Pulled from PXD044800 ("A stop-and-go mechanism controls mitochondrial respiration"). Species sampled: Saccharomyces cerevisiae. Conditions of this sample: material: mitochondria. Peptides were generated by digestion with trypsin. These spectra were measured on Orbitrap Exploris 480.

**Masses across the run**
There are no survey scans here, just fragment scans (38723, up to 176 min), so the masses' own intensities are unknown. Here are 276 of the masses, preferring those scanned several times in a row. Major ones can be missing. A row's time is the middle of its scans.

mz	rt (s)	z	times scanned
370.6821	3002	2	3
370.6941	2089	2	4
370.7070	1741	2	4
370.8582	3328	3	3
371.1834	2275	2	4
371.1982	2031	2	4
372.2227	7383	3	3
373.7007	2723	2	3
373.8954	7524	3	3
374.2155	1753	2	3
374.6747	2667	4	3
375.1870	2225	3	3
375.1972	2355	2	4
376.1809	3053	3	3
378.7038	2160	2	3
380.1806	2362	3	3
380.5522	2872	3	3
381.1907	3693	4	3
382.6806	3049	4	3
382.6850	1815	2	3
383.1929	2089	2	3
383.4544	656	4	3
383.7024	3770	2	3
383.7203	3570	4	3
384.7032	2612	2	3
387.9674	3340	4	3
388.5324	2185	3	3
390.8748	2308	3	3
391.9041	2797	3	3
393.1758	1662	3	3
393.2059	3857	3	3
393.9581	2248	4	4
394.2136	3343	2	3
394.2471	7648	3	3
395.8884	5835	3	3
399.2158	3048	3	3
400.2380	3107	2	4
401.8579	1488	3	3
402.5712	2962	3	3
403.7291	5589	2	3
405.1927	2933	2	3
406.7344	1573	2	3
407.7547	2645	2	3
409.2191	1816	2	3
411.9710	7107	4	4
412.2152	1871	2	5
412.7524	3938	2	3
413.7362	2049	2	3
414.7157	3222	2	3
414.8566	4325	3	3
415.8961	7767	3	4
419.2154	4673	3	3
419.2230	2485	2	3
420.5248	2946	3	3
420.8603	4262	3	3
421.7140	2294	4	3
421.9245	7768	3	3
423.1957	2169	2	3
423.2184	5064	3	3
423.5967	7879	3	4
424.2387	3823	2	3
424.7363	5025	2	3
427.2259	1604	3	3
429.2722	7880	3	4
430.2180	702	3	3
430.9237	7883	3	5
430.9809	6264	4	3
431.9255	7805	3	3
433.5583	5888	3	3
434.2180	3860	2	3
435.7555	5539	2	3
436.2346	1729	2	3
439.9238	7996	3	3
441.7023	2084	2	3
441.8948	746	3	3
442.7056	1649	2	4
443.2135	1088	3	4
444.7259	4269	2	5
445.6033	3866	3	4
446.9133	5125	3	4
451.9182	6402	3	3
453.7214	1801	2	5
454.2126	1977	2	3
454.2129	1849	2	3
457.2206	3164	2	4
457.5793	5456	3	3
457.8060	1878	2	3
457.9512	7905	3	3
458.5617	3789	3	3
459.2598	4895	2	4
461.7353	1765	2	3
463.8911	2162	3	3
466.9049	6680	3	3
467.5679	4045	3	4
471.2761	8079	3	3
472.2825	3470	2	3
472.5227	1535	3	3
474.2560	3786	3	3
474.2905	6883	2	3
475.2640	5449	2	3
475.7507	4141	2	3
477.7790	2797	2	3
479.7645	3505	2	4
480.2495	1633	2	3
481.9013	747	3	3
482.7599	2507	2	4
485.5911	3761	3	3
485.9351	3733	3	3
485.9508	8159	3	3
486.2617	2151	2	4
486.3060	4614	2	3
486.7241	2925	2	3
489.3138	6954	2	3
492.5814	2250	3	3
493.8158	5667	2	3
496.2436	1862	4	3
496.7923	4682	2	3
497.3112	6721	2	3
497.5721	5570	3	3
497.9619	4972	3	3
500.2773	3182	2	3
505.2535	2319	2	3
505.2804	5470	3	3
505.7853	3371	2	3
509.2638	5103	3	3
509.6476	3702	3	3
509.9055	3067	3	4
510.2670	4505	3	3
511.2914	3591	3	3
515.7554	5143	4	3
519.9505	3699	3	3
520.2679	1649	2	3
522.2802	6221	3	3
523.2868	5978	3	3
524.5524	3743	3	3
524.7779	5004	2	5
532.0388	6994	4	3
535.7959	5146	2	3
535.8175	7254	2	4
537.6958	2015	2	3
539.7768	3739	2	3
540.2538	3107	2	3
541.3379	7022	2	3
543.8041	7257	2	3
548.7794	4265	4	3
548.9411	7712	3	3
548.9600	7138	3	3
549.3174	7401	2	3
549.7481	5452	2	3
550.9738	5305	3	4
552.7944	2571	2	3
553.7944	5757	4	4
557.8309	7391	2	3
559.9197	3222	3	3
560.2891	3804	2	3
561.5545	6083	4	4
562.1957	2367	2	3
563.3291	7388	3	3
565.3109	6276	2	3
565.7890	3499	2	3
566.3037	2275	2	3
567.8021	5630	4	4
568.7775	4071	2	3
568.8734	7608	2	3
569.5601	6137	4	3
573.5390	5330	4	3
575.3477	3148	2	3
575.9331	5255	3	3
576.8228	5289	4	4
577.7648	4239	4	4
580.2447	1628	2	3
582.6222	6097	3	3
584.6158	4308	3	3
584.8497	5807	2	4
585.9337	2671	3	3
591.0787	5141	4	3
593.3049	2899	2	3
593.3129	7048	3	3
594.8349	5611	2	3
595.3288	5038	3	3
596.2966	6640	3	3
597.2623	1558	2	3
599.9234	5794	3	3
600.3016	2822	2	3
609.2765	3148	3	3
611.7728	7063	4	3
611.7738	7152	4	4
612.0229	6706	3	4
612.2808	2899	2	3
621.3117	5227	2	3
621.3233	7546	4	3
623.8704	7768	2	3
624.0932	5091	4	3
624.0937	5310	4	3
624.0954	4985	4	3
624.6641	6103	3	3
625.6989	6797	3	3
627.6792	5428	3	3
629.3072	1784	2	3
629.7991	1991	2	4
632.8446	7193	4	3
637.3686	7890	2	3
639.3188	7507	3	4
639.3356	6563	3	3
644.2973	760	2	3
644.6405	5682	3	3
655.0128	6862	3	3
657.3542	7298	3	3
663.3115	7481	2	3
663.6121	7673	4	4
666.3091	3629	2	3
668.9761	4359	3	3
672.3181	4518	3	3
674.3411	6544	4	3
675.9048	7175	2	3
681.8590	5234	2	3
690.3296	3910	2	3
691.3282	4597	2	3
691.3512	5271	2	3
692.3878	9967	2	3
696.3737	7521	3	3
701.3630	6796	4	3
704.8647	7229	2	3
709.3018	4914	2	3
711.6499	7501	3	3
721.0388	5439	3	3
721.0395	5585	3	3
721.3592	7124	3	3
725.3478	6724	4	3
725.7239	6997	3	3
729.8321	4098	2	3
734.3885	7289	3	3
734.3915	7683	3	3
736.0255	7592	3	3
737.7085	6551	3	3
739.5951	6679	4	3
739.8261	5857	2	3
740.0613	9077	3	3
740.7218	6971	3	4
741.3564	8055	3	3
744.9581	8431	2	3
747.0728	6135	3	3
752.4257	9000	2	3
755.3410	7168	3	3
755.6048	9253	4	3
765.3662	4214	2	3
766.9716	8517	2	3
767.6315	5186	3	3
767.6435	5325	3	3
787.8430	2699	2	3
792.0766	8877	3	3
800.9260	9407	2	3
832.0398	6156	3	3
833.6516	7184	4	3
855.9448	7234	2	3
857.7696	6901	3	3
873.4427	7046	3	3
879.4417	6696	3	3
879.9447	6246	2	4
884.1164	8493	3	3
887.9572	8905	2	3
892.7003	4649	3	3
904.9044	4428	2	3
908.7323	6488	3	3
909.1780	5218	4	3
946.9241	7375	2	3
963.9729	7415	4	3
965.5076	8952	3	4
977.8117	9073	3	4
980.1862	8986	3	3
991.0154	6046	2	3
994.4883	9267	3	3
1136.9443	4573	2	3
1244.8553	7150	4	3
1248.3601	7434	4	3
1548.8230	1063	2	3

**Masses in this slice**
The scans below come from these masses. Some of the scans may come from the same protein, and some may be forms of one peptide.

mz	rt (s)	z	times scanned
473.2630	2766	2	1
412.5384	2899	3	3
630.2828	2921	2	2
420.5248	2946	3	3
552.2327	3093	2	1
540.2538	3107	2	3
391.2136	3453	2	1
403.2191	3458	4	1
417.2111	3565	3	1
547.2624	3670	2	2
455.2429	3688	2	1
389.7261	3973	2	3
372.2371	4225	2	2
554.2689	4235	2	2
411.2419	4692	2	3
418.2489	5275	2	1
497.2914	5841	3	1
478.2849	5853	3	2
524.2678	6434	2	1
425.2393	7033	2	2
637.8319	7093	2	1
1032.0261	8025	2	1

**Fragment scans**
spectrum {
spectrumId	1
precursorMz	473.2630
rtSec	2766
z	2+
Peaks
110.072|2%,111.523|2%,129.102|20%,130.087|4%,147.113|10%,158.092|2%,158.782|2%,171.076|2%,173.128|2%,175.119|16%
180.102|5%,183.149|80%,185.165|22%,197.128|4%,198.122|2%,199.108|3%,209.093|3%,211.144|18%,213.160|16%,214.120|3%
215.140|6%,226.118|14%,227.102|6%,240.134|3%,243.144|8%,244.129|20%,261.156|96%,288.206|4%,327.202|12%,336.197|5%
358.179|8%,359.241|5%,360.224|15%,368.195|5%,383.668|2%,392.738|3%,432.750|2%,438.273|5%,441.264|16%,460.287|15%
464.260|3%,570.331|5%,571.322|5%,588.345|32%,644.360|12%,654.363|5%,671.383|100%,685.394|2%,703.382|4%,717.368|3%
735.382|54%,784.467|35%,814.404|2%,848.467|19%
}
Proposed sequence: PIM(+15.99)QTALR, 99%
Protein: Cytochrome b-c1 complex subunit 7, mitochondrial (QCR7, P00128)
Labelled peaks:
- 671.383: y6-64
- 183.149: a2
- 735.382: y6
- 784.467: y7-64
- 588.345: y5
- 848.467: y7
- 211.144: b2
- 175.119: y1
- 441.264: precursor-64^2
- 460.287: y4
- 358.179: b3
- 570.331: y5-18
- 368.195: y6^2
- 571.322: y5-17
- 359.241: y3
- 336.197: y6-64^2
- 288.206: y2
- 464.260: precursor-18^2
- 717.368: y6-18
- 158.092: y1-17

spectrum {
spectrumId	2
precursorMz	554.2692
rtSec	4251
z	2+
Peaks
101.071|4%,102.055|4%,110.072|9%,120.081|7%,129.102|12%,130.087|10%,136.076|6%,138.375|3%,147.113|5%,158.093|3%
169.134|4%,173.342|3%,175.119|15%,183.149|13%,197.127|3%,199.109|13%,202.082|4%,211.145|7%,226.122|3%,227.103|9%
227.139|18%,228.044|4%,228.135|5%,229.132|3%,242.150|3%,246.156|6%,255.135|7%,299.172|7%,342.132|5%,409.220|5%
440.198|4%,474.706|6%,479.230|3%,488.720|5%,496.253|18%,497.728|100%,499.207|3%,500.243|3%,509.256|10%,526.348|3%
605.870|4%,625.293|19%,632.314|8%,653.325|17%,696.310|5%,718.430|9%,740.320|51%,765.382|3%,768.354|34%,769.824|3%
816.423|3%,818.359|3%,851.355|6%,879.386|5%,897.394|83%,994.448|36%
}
Proposed sequence: unknown

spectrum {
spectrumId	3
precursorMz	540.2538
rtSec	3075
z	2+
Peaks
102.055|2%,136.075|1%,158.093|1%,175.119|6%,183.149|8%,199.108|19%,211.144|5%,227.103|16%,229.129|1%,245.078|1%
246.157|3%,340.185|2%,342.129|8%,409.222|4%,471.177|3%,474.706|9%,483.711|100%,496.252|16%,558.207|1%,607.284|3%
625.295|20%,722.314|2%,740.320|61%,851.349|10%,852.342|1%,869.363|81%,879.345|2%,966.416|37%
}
Proposed sequence: LPEDESYAR, 99%
Protein: Cytochrome b-c1 complex subunit 7, mitochondrial (QCR7, P00128)
Labelled peaks:
- 483.711: y8^2
- 869.363: y7
- 740.320: y6
- 966.416: y8
- 625.295: y5
- 199.108: int PE-28
- 227.103: int PE
- 496.252: y4
- 851.349: y7-18
- 474.706: y8-18^2
- 342.129: int PED
- 183.149: a2
- 175.119: y1
- 211.144: b2
- 409.222: y3
- 607.284: y5-18
- 246.157: y2
- 722.314: y6-18
- 102.055: imm(E)
- 340.185: b3
- 852.342: y7-17
- 229.129: y2-17
- 136.075: imm(Y)
- 158.093: y1-17
- 245.078: int ED
- 558.207: int PEDES

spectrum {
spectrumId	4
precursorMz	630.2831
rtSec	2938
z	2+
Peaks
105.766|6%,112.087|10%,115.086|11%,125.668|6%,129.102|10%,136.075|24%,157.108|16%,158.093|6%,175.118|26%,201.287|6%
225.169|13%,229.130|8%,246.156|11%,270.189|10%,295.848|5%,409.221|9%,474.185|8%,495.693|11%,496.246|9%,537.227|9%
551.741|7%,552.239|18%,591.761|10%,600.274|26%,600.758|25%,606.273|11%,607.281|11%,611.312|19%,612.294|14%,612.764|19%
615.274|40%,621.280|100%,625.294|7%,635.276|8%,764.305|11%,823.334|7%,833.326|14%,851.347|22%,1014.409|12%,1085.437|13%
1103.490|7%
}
Compared with scan 3, the neutral mass is about 180.06 Da heavier. Recurring here: scan 3's y1, y2, y3, y4 and y5.
Proposed sequence: RLPEDESYAR + an aluminium ion in place of three protons (+23.958 Da) (site open), 90%
Protein: Cytochrome b-c1 complex subunit 7, mitochondrial (QCR7, P00128)
Labelled peaks:
- 621.280: precursor-18^2
- 175.118: y1
- 136.075: imm(Y)
- 851.347: b7
- 552.239: y9^2
- 157.108: y1-18
- 833.326: b7-18
- 1085.437: b9
- 1014.409: b8
- 607.281: y5-18
- 764.305: b6
- 495.693: y8^2
- 246.156: y2
- 270.189: b2
- 112.087: imm(R-17)
- 496.246: y4
- 409.221: y3
- 229.130: y2-17
- 635.276: b5
- 625.294: y5
- 158.093: y1-17

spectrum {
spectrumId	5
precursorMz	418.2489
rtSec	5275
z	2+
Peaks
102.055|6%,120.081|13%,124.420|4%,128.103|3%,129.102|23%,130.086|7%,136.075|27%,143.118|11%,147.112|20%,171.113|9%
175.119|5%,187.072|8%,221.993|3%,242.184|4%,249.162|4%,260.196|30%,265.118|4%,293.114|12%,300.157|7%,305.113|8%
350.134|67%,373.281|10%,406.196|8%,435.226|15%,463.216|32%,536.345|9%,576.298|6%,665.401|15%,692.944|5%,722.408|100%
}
Proposed sequence: unassigned

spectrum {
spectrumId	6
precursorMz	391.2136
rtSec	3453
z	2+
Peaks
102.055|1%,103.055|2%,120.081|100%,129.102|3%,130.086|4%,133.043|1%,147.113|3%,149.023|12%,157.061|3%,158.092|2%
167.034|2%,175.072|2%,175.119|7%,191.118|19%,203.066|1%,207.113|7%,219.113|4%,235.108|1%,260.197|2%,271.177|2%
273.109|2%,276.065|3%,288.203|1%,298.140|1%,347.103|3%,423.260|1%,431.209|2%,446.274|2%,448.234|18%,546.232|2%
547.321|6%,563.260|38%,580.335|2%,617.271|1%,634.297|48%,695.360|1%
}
Proposed sequence: no peptide assigned

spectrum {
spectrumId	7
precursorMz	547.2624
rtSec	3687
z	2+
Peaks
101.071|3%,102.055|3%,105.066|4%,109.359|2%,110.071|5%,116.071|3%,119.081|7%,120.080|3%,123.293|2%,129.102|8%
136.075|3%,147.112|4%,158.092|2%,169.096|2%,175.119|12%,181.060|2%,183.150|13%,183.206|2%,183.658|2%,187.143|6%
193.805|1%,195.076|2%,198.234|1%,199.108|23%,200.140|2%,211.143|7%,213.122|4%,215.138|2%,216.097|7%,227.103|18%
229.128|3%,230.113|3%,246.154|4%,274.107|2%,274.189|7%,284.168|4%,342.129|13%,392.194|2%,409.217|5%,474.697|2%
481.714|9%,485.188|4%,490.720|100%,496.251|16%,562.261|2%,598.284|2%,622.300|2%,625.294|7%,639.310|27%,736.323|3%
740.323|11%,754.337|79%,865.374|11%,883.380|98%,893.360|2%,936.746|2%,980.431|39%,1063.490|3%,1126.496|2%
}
Compared with scan 3, this peptide measures about 14.02 Da heavier. The peaks in common include scan 3's b2, y1, y2, y3 and y4. Moved by the same mass, divided by the ion's charge: scan 3's y5 to 639.310, y6 to 754.337, y7 to 883.380, y8 to 980.431, y8^2 to 490.720.
Proposed sequence: LPEDE(+14.02)SYAR, 75% or LPED(+14.02)ESYAR, 15%
These differ only in where the modification sits.
Protein: Cytochrome b-c1 complex subunit 7, mitochondrial (QCR7, P00128)
Labelled peaks under the best match:
- 490.720: y8^2
- 883.380: y7
- 754.337: y6
- 980.431: y8
- 639.310: y5
- 199.108: int PE-28
- 227.103: int PE
- 496.251: y4
- 183.150: a2
- 342.129: int PED
- 175.119: y1
- 865.374: y7-18
- 481.714: y8-18^2
- 211.143: b2
- 409.217: y3
- 485.188: int PEDE(+14.02)
- 246.154: y2
- 136.075: imm(Y)
- 102.055: imm(E)
- 736.323: y6-18
- 229.128: y2-17
- 158.092: y1-17
- 392.194: y3-17

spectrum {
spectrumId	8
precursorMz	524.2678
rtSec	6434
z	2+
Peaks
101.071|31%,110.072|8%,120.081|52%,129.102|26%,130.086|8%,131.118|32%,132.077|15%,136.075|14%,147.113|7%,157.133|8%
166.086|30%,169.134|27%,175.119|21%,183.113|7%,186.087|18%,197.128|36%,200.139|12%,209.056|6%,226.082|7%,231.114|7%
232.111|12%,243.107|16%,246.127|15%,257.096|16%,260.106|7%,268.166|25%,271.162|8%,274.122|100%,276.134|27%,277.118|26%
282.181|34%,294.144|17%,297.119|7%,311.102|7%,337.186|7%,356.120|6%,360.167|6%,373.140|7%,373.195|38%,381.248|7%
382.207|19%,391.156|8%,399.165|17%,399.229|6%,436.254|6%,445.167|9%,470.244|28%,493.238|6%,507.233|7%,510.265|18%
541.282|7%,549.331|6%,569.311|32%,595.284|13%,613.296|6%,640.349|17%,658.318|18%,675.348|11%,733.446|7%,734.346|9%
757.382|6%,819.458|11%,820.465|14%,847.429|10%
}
Proposed sequence: LC(+57.02)VPVANQF, 99%
Protein: Cytochrome b-c1 complex subunit 7, mitochondrial (QCR7, P00128)
Labelled peaks:
- 274.122: b2
- 120.081: imm(F)
- 373.195: b3
- 569.311: b5
- 101.071: imm(Q)
- 166.086: y1
- 470.244: b4
- 276.134: y2-18
- 277.118: y2-17
- 268.166: int PVA
- 382.207: int PVAN
- 510.265: int PVANQ
- 658.318: y6-17
- 294.144: y2
- 640.349: b6
- 246.127: a2
- 675.348: y6
- 391.156: y3-17
- 757.382: y7-17

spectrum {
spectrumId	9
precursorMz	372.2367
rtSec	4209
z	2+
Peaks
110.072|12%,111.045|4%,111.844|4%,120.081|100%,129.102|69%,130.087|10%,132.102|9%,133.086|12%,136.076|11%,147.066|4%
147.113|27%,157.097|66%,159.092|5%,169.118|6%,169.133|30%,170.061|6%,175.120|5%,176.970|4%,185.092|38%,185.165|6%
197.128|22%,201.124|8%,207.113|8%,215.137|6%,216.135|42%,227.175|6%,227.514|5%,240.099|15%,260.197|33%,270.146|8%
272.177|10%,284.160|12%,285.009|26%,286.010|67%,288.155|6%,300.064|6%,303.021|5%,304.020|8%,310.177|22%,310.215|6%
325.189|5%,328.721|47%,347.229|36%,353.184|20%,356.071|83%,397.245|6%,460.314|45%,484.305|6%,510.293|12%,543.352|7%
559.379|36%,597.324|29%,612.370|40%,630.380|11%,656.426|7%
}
Proposed sequence: SPVLSKL, 99%
Protein: Cytochrome b-c1 complex subunit 7, mitochondrial (QCR7, P00128)
Labelled peaks:
- 157.097: a2
- 328.721: y6^2
- 460.314: y4
- 612.370: b6
- 185.092: b2
- 559.379: y5
- 347.229: y3
- 260.197: y2
- 284.160: b3
- 132.102: y1
- 310.215: int PVL
- 397.245: b4

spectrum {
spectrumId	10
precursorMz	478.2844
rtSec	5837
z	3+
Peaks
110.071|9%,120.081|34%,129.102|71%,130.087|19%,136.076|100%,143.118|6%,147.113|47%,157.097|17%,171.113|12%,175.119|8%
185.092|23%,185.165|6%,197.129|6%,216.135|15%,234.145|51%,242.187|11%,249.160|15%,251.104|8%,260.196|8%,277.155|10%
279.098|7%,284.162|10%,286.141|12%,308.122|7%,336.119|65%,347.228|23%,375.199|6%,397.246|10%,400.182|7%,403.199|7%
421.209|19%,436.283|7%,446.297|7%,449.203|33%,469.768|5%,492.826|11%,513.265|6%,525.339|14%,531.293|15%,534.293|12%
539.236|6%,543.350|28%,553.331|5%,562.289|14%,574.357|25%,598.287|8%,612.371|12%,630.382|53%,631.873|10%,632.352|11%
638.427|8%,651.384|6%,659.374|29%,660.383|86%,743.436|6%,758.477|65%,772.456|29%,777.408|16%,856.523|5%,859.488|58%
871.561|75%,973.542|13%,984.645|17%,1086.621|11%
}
Proposed sequence: IGDYILKSPVLSK, 99%
Protein: Cytochrome b-c1 complex subunit 7, mitochondrial (QCR7, P00128)
Labelled peaks:
- 136.076: imm(Y)
- 660.383: y12^2
- 871.561: y8
- 129.102: y1-18
- 336.119: int GDY
- 758.477: y7
- 630.382: y6
- 234.145: y2
- 147.113: y1
- 449.203: b4
- 543.350: y5
- 574.357: y10^2
- 347.228: y3
- 185.092: int SP
- 130.087: y1-17
- 421.209: a4
- 157.097: int SP-28
- 984.645: y9
- 216.135: y2-18
- 249.160: int YI-28
- 562.289: b5
- 525.339: y5-18
- 171.113: b2
- 286.141: b3
- 534.293: a5
- 612.371: y6-18
- 1086.621: b10
- 492.826: y9^2
- 242.187: int LK
- 277.155: int YI
- 284.162: int SPV
- 631.873: y11^2
- 397.246: int SPVL
- 251.104: int DY-28
- 279.098: int DY
- 446.297: y4
- 436.283: y8^2
- 143.118: a2
- 197.129: int PV

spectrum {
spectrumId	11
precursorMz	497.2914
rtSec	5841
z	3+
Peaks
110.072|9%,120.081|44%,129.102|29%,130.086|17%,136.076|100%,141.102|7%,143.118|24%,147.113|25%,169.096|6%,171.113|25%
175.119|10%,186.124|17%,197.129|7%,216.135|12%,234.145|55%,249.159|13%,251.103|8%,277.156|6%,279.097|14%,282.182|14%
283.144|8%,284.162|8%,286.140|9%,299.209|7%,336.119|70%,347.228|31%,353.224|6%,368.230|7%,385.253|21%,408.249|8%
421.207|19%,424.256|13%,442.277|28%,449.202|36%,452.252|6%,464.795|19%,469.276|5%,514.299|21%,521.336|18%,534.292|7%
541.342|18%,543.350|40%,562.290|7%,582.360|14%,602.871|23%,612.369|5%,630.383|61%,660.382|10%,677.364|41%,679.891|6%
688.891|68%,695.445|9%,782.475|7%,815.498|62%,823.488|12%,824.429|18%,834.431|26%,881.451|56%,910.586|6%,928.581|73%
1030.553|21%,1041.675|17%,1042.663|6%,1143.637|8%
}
Relative to scan 10, this peptide measures about 57.02 Da heavier. Shared peaks include scan 10's b3, b4, b5, y1, y2, y3, y5 and y6. Shifted by that mass, divided by the ion's charge: scan 10's b10 to 1143.637, y7 to 815.498, y8 to 928.581, y8^2 to 464.795, y9 to 1041.675.
Proposed sequence: IGDYILK(+57.02)SPVLSK, 90%
Protein: Cytochrome b-c1 complex subunit 7, mitochondrial (QCR7, P00128)
Labelled peaks:
- 136.076: imm(Y)
- 928.581: y8
- 336.119: int GDY
- 688.891: y12^2
- 815.498: y7
- 630.383: y6
- 234.145: y2
- 543.350: y5
- 449.202: b4
- 347.228: y3
- 129.102: y1-18
- 147.113: y1
- 171.113: b2
- 143.118: a2
- 602.871: y10^2
- 421.207: a4
- 464.795: y8^2
- 521.336: y9^2
- 1041.675: y9
- 130.086: y1-17
- 279.097: int DY
- 249.159: int YI-28
- 216.135: y2-18
- 660.382: y11^2
- 286.140: b3
- 1143.637: b10
- 251.103: int DY-28
- 408.249: y7^2
- 284.162: int SPV
- 197.129: int PV
- 562.290: b5
- 534.292: a5
- 299.209: int LK(+57.02)
- 679.891: y12-18^2
- 277.156: int YI
- 469.276: int K(+57.02)SPV
- 612.369: y6-18

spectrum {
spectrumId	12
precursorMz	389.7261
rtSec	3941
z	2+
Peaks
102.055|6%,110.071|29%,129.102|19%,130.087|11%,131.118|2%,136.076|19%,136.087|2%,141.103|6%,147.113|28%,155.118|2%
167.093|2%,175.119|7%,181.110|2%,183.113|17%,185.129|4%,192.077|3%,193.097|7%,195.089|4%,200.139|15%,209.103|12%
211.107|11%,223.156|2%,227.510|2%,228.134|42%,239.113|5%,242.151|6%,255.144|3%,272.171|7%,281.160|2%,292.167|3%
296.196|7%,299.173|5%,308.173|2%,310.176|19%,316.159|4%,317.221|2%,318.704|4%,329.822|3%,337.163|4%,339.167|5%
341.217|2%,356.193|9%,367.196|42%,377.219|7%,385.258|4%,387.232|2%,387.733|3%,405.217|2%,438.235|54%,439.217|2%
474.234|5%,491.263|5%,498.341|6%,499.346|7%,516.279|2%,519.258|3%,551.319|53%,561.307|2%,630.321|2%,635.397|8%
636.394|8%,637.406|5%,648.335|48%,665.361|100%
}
Proposed sequence: INLAGYK, 99%
Protein: Cytochrome b-c1 complex subunit 7, mitochondrial (QCR7, P00128)
Labelled peaks:
- 665.361: y6
- 438.235: y4
- 551.319: y5
- 648.335: y6-17
- 228.134: b2
- 367.196: y3
- 147.113: y1
- 129.102: y1-18
- 136.076: imm(Y)
- 310.176: y2
- 200.139: a2
- 130.087: y1-17
- 211.107: b2-17
- 356.193: int NLAG
- 242.151: int LAG
- 299.173: int NLA
- 185.129: int LA
- 292.167: y2-18
- 341.217: b3

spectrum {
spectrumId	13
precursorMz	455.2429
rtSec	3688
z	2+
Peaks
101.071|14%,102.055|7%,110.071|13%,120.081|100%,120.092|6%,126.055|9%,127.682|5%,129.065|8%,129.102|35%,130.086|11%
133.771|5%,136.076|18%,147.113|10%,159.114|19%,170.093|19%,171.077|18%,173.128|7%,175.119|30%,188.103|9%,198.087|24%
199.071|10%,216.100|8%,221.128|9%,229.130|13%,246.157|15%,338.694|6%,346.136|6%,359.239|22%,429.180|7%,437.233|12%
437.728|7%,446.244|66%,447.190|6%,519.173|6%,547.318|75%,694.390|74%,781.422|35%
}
Proposed sequence: QSFTSIAR, 99%
Protein: Cytochrome b-c1 complex subunit 7, mitochondrial (QCR7, P00128)
Labelled peaks:
- 120.081: imm(F)
- 547.318: y5
- 694.390: y6
- 446.244: precursor-18^2
- 781.422: y7
- 175.119: y1
- 198.087: b2-18
- 359.239: y3
- 246.157: y2
- 101.071: a1
- 229.130: y2-17
- 199.071: b2-17
- 188.103: a2
- 216.100: b2
- 346.136: b3-17
- 338.694: y6-18^2
- 447.190: b4-17

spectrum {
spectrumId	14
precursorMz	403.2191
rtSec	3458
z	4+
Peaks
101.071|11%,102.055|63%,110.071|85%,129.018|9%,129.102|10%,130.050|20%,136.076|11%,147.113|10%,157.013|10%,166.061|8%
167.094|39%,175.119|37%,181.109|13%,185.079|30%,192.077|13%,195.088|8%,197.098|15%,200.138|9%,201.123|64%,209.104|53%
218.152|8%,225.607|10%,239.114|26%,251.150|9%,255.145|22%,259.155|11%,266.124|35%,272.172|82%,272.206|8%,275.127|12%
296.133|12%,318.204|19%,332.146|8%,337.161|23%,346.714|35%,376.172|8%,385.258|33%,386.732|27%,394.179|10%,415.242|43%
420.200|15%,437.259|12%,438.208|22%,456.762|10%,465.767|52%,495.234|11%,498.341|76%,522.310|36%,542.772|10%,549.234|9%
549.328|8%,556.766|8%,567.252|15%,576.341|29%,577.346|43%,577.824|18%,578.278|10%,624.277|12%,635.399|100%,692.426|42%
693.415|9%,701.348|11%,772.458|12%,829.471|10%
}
Proposed sequence: AHQTELTH(+57.02)HLLPR, 50% or AHQTELTHH(+57.02)LLPR, 20%
These differ only in where the modification sits.
Protein: Cytochrome b-c1 complex subunit 7, mitochondrial (QCR7, P00128), if the peptide is right
Labelled peaks under the best match:
- 635.399: y5
- 110.071: imm(H)
- 272.172: y2
- 498.341: y4
- 102.055: imm(E)
- 209.104: b2
- 465.767: y7^2
- 415.242: y6^2
- 175.119: y1
- 522.310: y8^2
- 266.124: int HQ
- 385.258: y3
- 337.161: b3
- 438.208: b4
- 255.145: y2-17
- 318.204: y5^2
- 577.824: y9-18^2
- 420.200: b4-18
- 567.252: b5
- 181.109: a2
- 296.133: int TH(+57.02)
- 275.127: b5-18^2
- 101.071: imm(Q)
- 456.762: y7-18^2
- 251.150: int HL
- 556.766: b9^2
- 332.146: int H(+57.02)H

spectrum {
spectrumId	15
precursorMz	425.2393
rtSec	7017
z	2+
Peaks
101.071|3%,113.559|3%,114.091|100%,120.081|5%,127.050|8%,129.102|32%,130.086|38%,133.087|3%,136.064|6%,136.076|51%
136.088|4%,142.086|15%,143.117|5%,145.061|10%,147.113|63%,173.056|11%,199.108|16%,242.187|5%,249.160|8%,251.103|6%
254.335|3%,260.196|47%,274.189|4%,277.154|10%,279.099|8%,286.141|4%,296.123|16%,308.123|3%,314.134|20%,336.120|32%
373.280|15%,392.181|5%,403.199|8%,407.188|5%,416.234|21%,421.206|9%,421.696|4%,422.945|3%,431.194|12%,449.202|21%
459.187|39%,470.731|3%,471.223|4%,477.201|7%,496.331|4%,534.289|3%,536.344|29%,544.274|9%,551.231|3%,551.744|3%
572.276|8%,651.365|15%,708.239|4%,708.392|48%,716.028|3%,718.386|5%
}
Proposed sequence: (+27.99)-IGDYILK, 85%
Protein: Cytochrome b-c1 complex subunit 7, mitochondrial (QCR7, P00128)
Labelled peaks:
- 114.091: a1
- 147.113: y1
- 136.076: imm(Y)
- 708.392: y6
- 260.196: y2
- 459.187: b4-18
- 130.086: y1-17
- 129.102: y1-18
- 336.120: int GDY
- 536.344: y4
- 416.234: precursor-18^2
- 449.202: a4
- 314.134: b3
- 199.108: b2
- 296.123: b3-18
- 142.086: b1
- 651.365: y5
- 373.280: y3
- 173.056: int GD
- 145.061: int GD-28
- 277.154: int YI
- 572.276: b5-18
- 249.160: int YI-28
- 279.099: int DY
- 477.201: b4
- 251.103: int DY-28
- 242.187: y2-18
- 392.181: int DYI
- 286.141: a3

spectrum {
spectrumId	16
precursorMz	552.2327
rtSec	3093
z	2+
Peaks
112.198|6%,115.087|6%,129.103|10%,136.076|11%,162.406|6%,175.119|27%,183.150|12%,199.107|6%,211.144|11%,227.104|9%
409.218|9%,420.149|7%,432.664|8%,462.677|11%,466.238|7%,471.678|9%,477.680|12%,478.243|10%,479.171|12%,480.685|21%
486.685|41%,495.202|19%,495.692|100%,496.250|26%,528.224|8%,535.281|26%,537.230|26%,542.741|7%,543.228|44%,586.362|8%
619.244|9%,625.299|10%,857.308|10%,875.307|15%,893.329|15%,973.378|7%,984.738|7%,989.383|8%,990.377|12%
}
Relative to scan 3, this peptide measures about 23.96 Da heavier. Recurring here: scan 3's b2, y1, y3, y4 and y5. Moved by the same mass, divided by the ion's charge: scan 3's y7 to 893.329, y8 to 990.377, y8^2 to 495.692.
Proposed sequence: LPEDESYAR with an aluminium ion in place of three protons (+23.958 Da); the site is not settled, 90%
Protein: Cytochrome b-c1 complex subunit 7, mitochondrial (QCR7, P00128)
Labelled peaks:
- 495.692: y8^2
- 543.228: precursor-18^2
- 486.685: y8-18^2
- 175.119: y1
- 496.250: y4
- 893.329: y7
- 875.307: y7-18
- 990.377: y8
- 479.171: b4
- 183.150: a2
- 136.076: imm(Y)
- 211.144: b2
- 625.299: y5
- 478.243: y4-18
- 409.218: y3

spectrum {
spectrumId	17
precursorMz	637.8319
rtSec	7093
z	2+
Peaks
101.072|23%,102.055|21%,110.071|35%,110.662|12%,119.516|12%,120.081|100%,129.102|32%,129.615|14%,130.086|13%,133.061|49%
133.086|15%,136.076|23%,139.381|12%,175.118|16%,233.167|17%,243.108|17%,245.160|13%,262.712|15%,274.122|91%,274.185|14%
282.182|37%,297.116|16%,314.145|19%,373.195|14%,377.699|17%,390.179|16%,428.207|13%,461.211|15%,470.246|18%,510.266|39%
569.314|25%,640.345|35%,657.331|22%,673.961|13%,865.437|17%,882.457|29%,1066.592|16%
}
Relative to scan 8, this peptide measures about 227.13 Da heavier. Recurring here: scan 8's b2, b3, b4, b5 and b6.
Proposed sequence: LC(+57.02)VPVANQFIN, 99%
Protein: Cytochrome b-c1 complex subunit 7, mitochondrial (QCR7, P00128)
Labelled peaks:
- 120.081: imm(F)
- 274.122: b2
- 133.061: y1
- 510.266: int PVANQ
- 640.345: b6
- 882.457: b8
- 569.314: b5
- 101.072: imm(Q)
- 314.145: int ANQ
- 470.246: b4
- 243.108: int NQ
- 865.437: b8-17
- 390.179: int NQF
- 373.195: b3

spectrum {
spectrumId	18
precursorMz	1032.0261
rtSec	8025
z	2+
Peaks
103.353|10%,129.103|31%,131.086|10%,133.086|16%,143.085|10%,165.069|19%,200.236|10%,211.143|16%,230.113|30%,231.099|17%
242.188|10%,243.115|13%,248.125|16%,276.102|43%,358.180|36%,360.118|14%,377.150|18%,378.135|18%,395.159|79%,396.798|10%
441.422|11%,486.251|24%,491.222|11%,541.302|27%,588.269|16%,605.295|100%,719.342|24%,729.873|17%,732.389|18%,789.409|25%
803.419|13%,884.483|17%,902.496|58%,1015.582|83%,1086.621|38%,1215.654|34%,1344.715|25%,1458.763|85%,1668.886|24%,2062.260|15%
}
Proposed sequence: LGLKFDDLIAEENPIM(+15.99)QT, 99%
Protein: Cytochrome b-c1 complex subunit 7, mitochondrial (QCR7, P00128)
Labelled peaks:
- 605.295: y5
- 1458.763: b13
- 1015.582: b9
- 395.159: y3
- 902.496: b8
- 276.102: int M(+15.99)Q
- 1086.621: b10
- 358.180: int PIM(+15.99)
- 1215.654: b11
- 230.113: y2-18
- 789.409: b7
- 1344.715: b12
- 1668.886: b15
- 719.342: y6
- 377.150: y3-18
- 378.135: y3-17
- 729.873: b13^2
- 884.483: b8-18
- 231.099: y2-17
- 588.269: y5-17
- 248.125: y2
- 211.143: int PI
- 491.222: y4-17
- 242.188: int LK

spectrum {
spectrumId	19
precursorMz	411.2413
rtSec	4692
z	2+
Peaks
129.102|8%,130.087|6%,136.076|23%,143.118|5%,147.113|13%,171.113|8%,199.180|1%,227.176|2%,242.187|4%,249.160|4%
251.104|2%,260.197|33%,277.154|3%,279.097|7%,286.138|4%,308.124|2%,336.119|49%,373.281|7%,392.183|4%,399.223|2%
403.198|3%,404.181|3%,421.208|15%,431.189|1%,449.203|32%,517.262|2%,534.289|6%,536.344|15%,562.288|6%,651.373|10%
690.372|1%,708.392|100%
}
Compared with scan 15, the neutral mass is about 28.00 Da lighter. Recurring here: scan 15's y1, y2, y3, y4, y5 and y6. Shifted by that mass: scan 15's b2 to 171.113, b3 to 286.138, b4 to 449.203.
Proposed sequence: IGDYILK, 99%
Protein: Cytochrome b-c1 complex subunit 7, mitochondrial (QCR7, P00128)
Labelled peaks:
- 708.392: y6
- 336.119: int GDY
- 260.197: y2
- 449.203: b4
- 136.076: imm(Y)
- 421.208: a4
- 536.344: y4
- 147.113: y1
- 651.373: y5
- 129.102: y1-18
- 171.113: b2
- 373.281: y3
- 279.097: int DY
- 534.289: a5
- 130.087: y1-17
- 562.288: b5
- 143.118: a2
- 392.183: int DYI
- 286.138: b3
- 249.160: int YI-28
- 242.187: y2-18
- 277.154: int YI
- 251.104: int DY-28
- 227.176: int IL
- 199.180: int IL-28
- 431.189: b4-18

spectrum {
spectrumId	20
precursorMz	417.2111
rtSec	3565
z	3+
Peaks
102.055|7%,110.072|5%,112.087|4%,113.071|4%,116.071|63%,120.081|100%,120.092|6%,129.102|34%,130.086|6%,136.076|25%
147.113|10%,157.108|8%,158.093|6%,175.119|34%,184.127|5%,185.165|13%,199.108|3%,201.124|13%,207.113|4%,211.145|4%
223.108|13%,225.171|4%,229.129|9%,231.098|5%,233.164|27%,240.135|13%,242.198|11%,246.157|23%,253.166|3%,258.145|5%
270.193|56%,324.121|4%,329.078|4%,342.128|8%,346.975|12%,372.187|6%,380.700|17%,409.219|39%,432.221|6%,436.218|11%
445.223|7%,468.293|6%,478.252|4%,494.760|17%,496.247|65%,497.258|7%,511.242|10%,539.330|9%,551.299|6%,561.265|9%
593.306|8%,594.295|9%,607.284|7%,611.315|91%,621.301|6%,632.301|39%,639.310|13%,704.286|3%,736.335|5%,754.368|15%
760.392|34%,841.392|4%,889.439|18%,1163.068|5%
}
Relative to scan 4, the neutral mass is about 9.94 Da lighter. The peaks in common include scan 4's b2, y1, y2, y3 and y4. Moved by the same mass: that scan's b6 to 754.368.
Proposed sequence: RLPEDE(+14.02)SYAR, 90%
Protein: Cytochrome b-c1 complex subunit 7, mitochondrial (QCR7, P00128)
Labelled peaks:
- 611.315: b5
- 496.247: y4
- 270.193: b2
- 409.219: y3
- 175.119: y1
- 136.076: imm(Y)
- 246.157: y2
- 754.368: b6
- 639.310: y5
- 240.135: b4-17^2
- 242.198: a2
- 229.129: y2-17
- 594.295: b5-17
- 157.108: y1-18
- 342.128: int PED
- 593.306: b5-18
- 102.055: imm(E)
- 621.301: y5-18
- 158.093: y1-17
- 231.098: int E(+14.02)S
- 184.127: b3^2
- 736.335: y6-18
- 112.087: imm(R-17)
- 324.121: int PED-18
- 211.145: int LP
- 253.166: b2-17

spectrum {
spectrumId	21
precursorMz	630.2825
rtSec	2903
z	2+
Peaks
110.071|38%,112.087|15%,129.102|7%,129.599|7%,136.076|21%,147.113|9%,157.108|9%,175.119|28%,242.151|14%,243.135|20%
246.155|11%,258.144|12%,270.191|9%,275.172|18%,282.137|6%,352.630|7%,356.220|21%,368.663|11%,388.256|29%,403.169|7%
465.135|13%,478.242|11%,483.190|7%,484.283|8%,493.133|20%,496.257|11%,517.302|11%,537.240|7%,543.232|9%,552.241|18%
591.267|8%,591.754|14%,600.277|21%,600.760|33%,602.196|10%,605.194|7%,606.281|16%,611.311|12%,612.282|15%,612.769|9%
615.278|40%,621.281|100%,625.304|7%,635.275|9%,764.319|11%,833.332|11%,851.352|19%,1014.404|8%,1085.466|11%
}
Same precursor as scan 4. The peaks in common include that scan's b6, b7, b8, y1, y2, y4, y5 and y9^2.
Proposed sequence: RLPEDESYAR + an aluminium ion in place of three protons (+23.958 Da) (site open), 90%
Protein: Cytochrome b-c1 complex subunit 7, mitochondrial (QCR7, P00128)
Labelled peaks:
- 621.281: precursor-18^2
- 175.119: y1
- 136.076: imm(Y)
- 851.352: b7
- 552.241: y9^2
- 112.087: imm(R-17)
- 478.242: y4-18
- 496.257: y4
- 246.155: y2
- 764.319: b6
- 1085.466: b9
- 833.332: b7-18
- 635.275: b5
- 270.191: b2
- 543.232: b9^2
- 157.108: y1-18
- 1014.404: b8
- 625.304: y5

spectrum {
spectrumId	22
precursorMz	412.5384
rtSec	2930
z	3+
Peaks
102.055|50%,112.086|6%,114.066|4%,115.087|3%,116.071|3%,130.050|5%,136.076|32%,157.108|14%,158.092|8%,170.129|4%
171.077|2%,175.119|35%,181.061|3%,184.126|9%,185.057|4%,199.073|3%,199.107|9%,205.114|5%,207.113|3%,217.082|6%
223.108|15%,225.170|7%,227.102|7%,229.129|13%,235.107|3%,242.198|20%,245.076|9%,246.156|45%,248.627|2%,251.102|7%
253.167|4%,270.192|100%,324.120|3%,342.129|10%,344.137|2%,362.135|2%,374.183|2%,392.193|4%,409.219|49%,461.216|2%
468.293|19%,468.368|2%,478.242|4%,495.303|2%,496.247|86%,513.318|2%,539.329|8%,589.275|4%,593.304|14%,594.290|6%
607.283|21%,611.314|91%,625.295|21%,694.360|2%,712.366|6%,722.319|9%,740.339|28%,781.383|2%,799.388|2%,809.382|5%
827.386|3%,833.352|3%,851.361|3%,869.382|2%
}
Compared with scan 20, the neutral mass is about 14.02 Da lighter. Recurring here: scan 20's b2, b3^2, b5, y1, y2, y3 and y4. Moved by the same mass: that scan's y5 to 625.295.
Proposed sequence: RLPEDESYAR, 99%
Protein: Cytochrome b-c1 complex subunit 7, mitochondrial (QCR7, P00128)
Labelled peaks:
- 270.192: b2
- 611.314: b5
- 496.247: y4
- 102.055: imm(E)
- 409.219: y3
- 246.156: y2
- 175.119: y1
- 136.076: imm(Y)
- 607.283: y5-18
- 625.295: y5
- 242.198: a2
- 223.108: int SY-28
- 593.304: b5-18
- 157.108: y1-18
- 229.129: y2-17
- 342.129: int PED
- 199.107: int PE-28
- 245.076: int ED
- 184.126: b3^2
- 158.092: y1-17
- 227.102: int PE
- 251.102: int SY
- 217.082: int ES
- 112.086: imm(R-17)
- 594.290: b5-17
- 809.382: b7-18
- 205.114: y3^2
- 253.167: b2-17
- 392.193: y3-17
- 478.242: y4-18
- 207.113: int YA-28
- 851.361: y7-18
- 324.120: int PED-18
- 827.386: b7
- 235.107: int YA
- 799.388: a7
- 248.627: y4^2

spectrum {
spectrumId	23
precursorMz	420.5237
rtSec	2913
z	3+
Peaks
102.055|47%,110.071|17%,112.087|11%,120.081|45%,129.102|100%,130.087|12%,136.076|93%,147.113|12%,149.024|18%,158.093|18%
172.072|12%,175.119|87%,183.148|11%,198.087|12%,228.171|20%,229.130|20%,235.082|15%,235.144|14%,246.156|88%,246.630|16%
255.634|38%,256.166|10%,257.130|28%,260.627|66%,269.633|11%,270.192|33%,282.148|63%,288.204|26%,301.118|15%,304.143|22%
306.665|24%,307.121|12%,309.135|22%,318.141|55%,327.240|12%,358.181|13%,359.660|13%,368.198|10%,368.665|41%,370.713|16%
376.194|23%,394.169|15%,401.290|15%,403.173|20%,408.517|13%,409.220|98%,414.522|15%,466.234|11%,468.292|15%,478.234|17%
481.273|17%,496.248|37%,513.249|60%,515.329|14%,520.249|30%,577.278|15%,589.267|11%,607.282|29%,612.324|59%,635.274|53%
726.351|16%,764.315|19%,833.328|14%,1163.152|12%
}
Same neutral mass as scan 21, at another charge and at about the same time. Recurring here: that scan's b2, b5, b6, y1, y2 and y4.
Proposed sequence: RLPEDESYAR, carrying an aluminium ion in place of three protons (+23.958 Da) at an undetermined site, 90%
Protein: Cytochrome b-c1 complex subunit 7, mitochondrial (QCR7, P00128)
Labelled peaks:
- 409.220: y3
- 136.076: imm(Y)
- 246.156: y2
- 175.119: y1
- 260.627: b4^2
- 318.141: b5^2
- 635.274: b5
- 102.055: imm(E)
- 496.248: y4
- 270.192: b2
- 520.249: b4
- 607.282: y5-18
- 309.135: b5-18^2
- 304.143: y5-18^2
- 229.130: y2-17
- 764.315: b6
- 158.093: y1-17
- 414.522: precursor-18^3
- 833.328: b7-18
- 112.087: imm(R-17)

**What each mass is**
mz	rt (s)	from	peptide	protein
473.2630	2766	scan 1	PIM(+15.99)QTALR	QCR7
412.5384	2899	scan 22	RLPEDESYAR	QCR7
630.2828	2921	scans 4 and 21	RLPEDESYAR and an aluminium ion in place of three protons (+23.958 Da), position not fixed by the fragments	QCR7
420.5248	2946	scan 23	RLPEDESYAR with an aluminium ion in place of three protons (+23.958 Da) (unlocalised)	QCR7
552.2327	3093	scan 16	LPEDESYAR with an aluminium ion in place of three protons (+23.958 Da) (unlocalised)	QCR7
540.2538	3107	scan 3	LPEDESYAR	QCR7
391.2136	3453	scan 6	no label	-
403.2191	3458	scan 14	AHQTELTH(+57.02)HLLPR (uncertain)	QCR7, if the peptide is right
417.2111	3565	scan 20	RLPEDE(+14.02)SYAR	QCR7
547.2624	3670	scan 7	LPEDE(+14.02)SYAR (site uncertain)	QCR7
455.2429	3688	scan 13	QSFTSIAR	QCR7
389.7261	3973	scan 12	INLAGYK	QCR7
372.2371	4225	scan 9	SPVLSKL	QCR7
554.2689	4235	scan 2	no label	-
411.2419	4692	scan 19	IGDYILK	QCR7
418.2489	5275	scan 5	no label	-
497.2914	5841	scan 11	IGDYILK(+57.02)SPVLSK	QCR7
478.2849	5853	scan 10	IGDYILKSPVLSK	QCR7
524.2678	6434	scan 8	LC(+57.02)VPVANQF	QCR7
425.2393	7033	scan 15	(+27.99)-IGDYILK	QCR7
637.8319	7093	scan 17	LC(+57.02)VPVANQFIN	QCR7
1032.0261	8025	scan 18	LGLKFDDLIAEENPIM(+15.99)QT	QCR7

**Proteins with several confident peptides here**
- Scans 1, 3, 4, 7, 8, 9, 10, 11, 12, 13, 15, 16, 17, 18, 19, 20, 21, 22 and 23: 11 peptides of Cytochrome b-c1 complex subunit 7, mitochondrial (QCR7, P00128). These scans cover residues 3-39 and 41-71 of its 127 residues. Scan 14 may belong here too.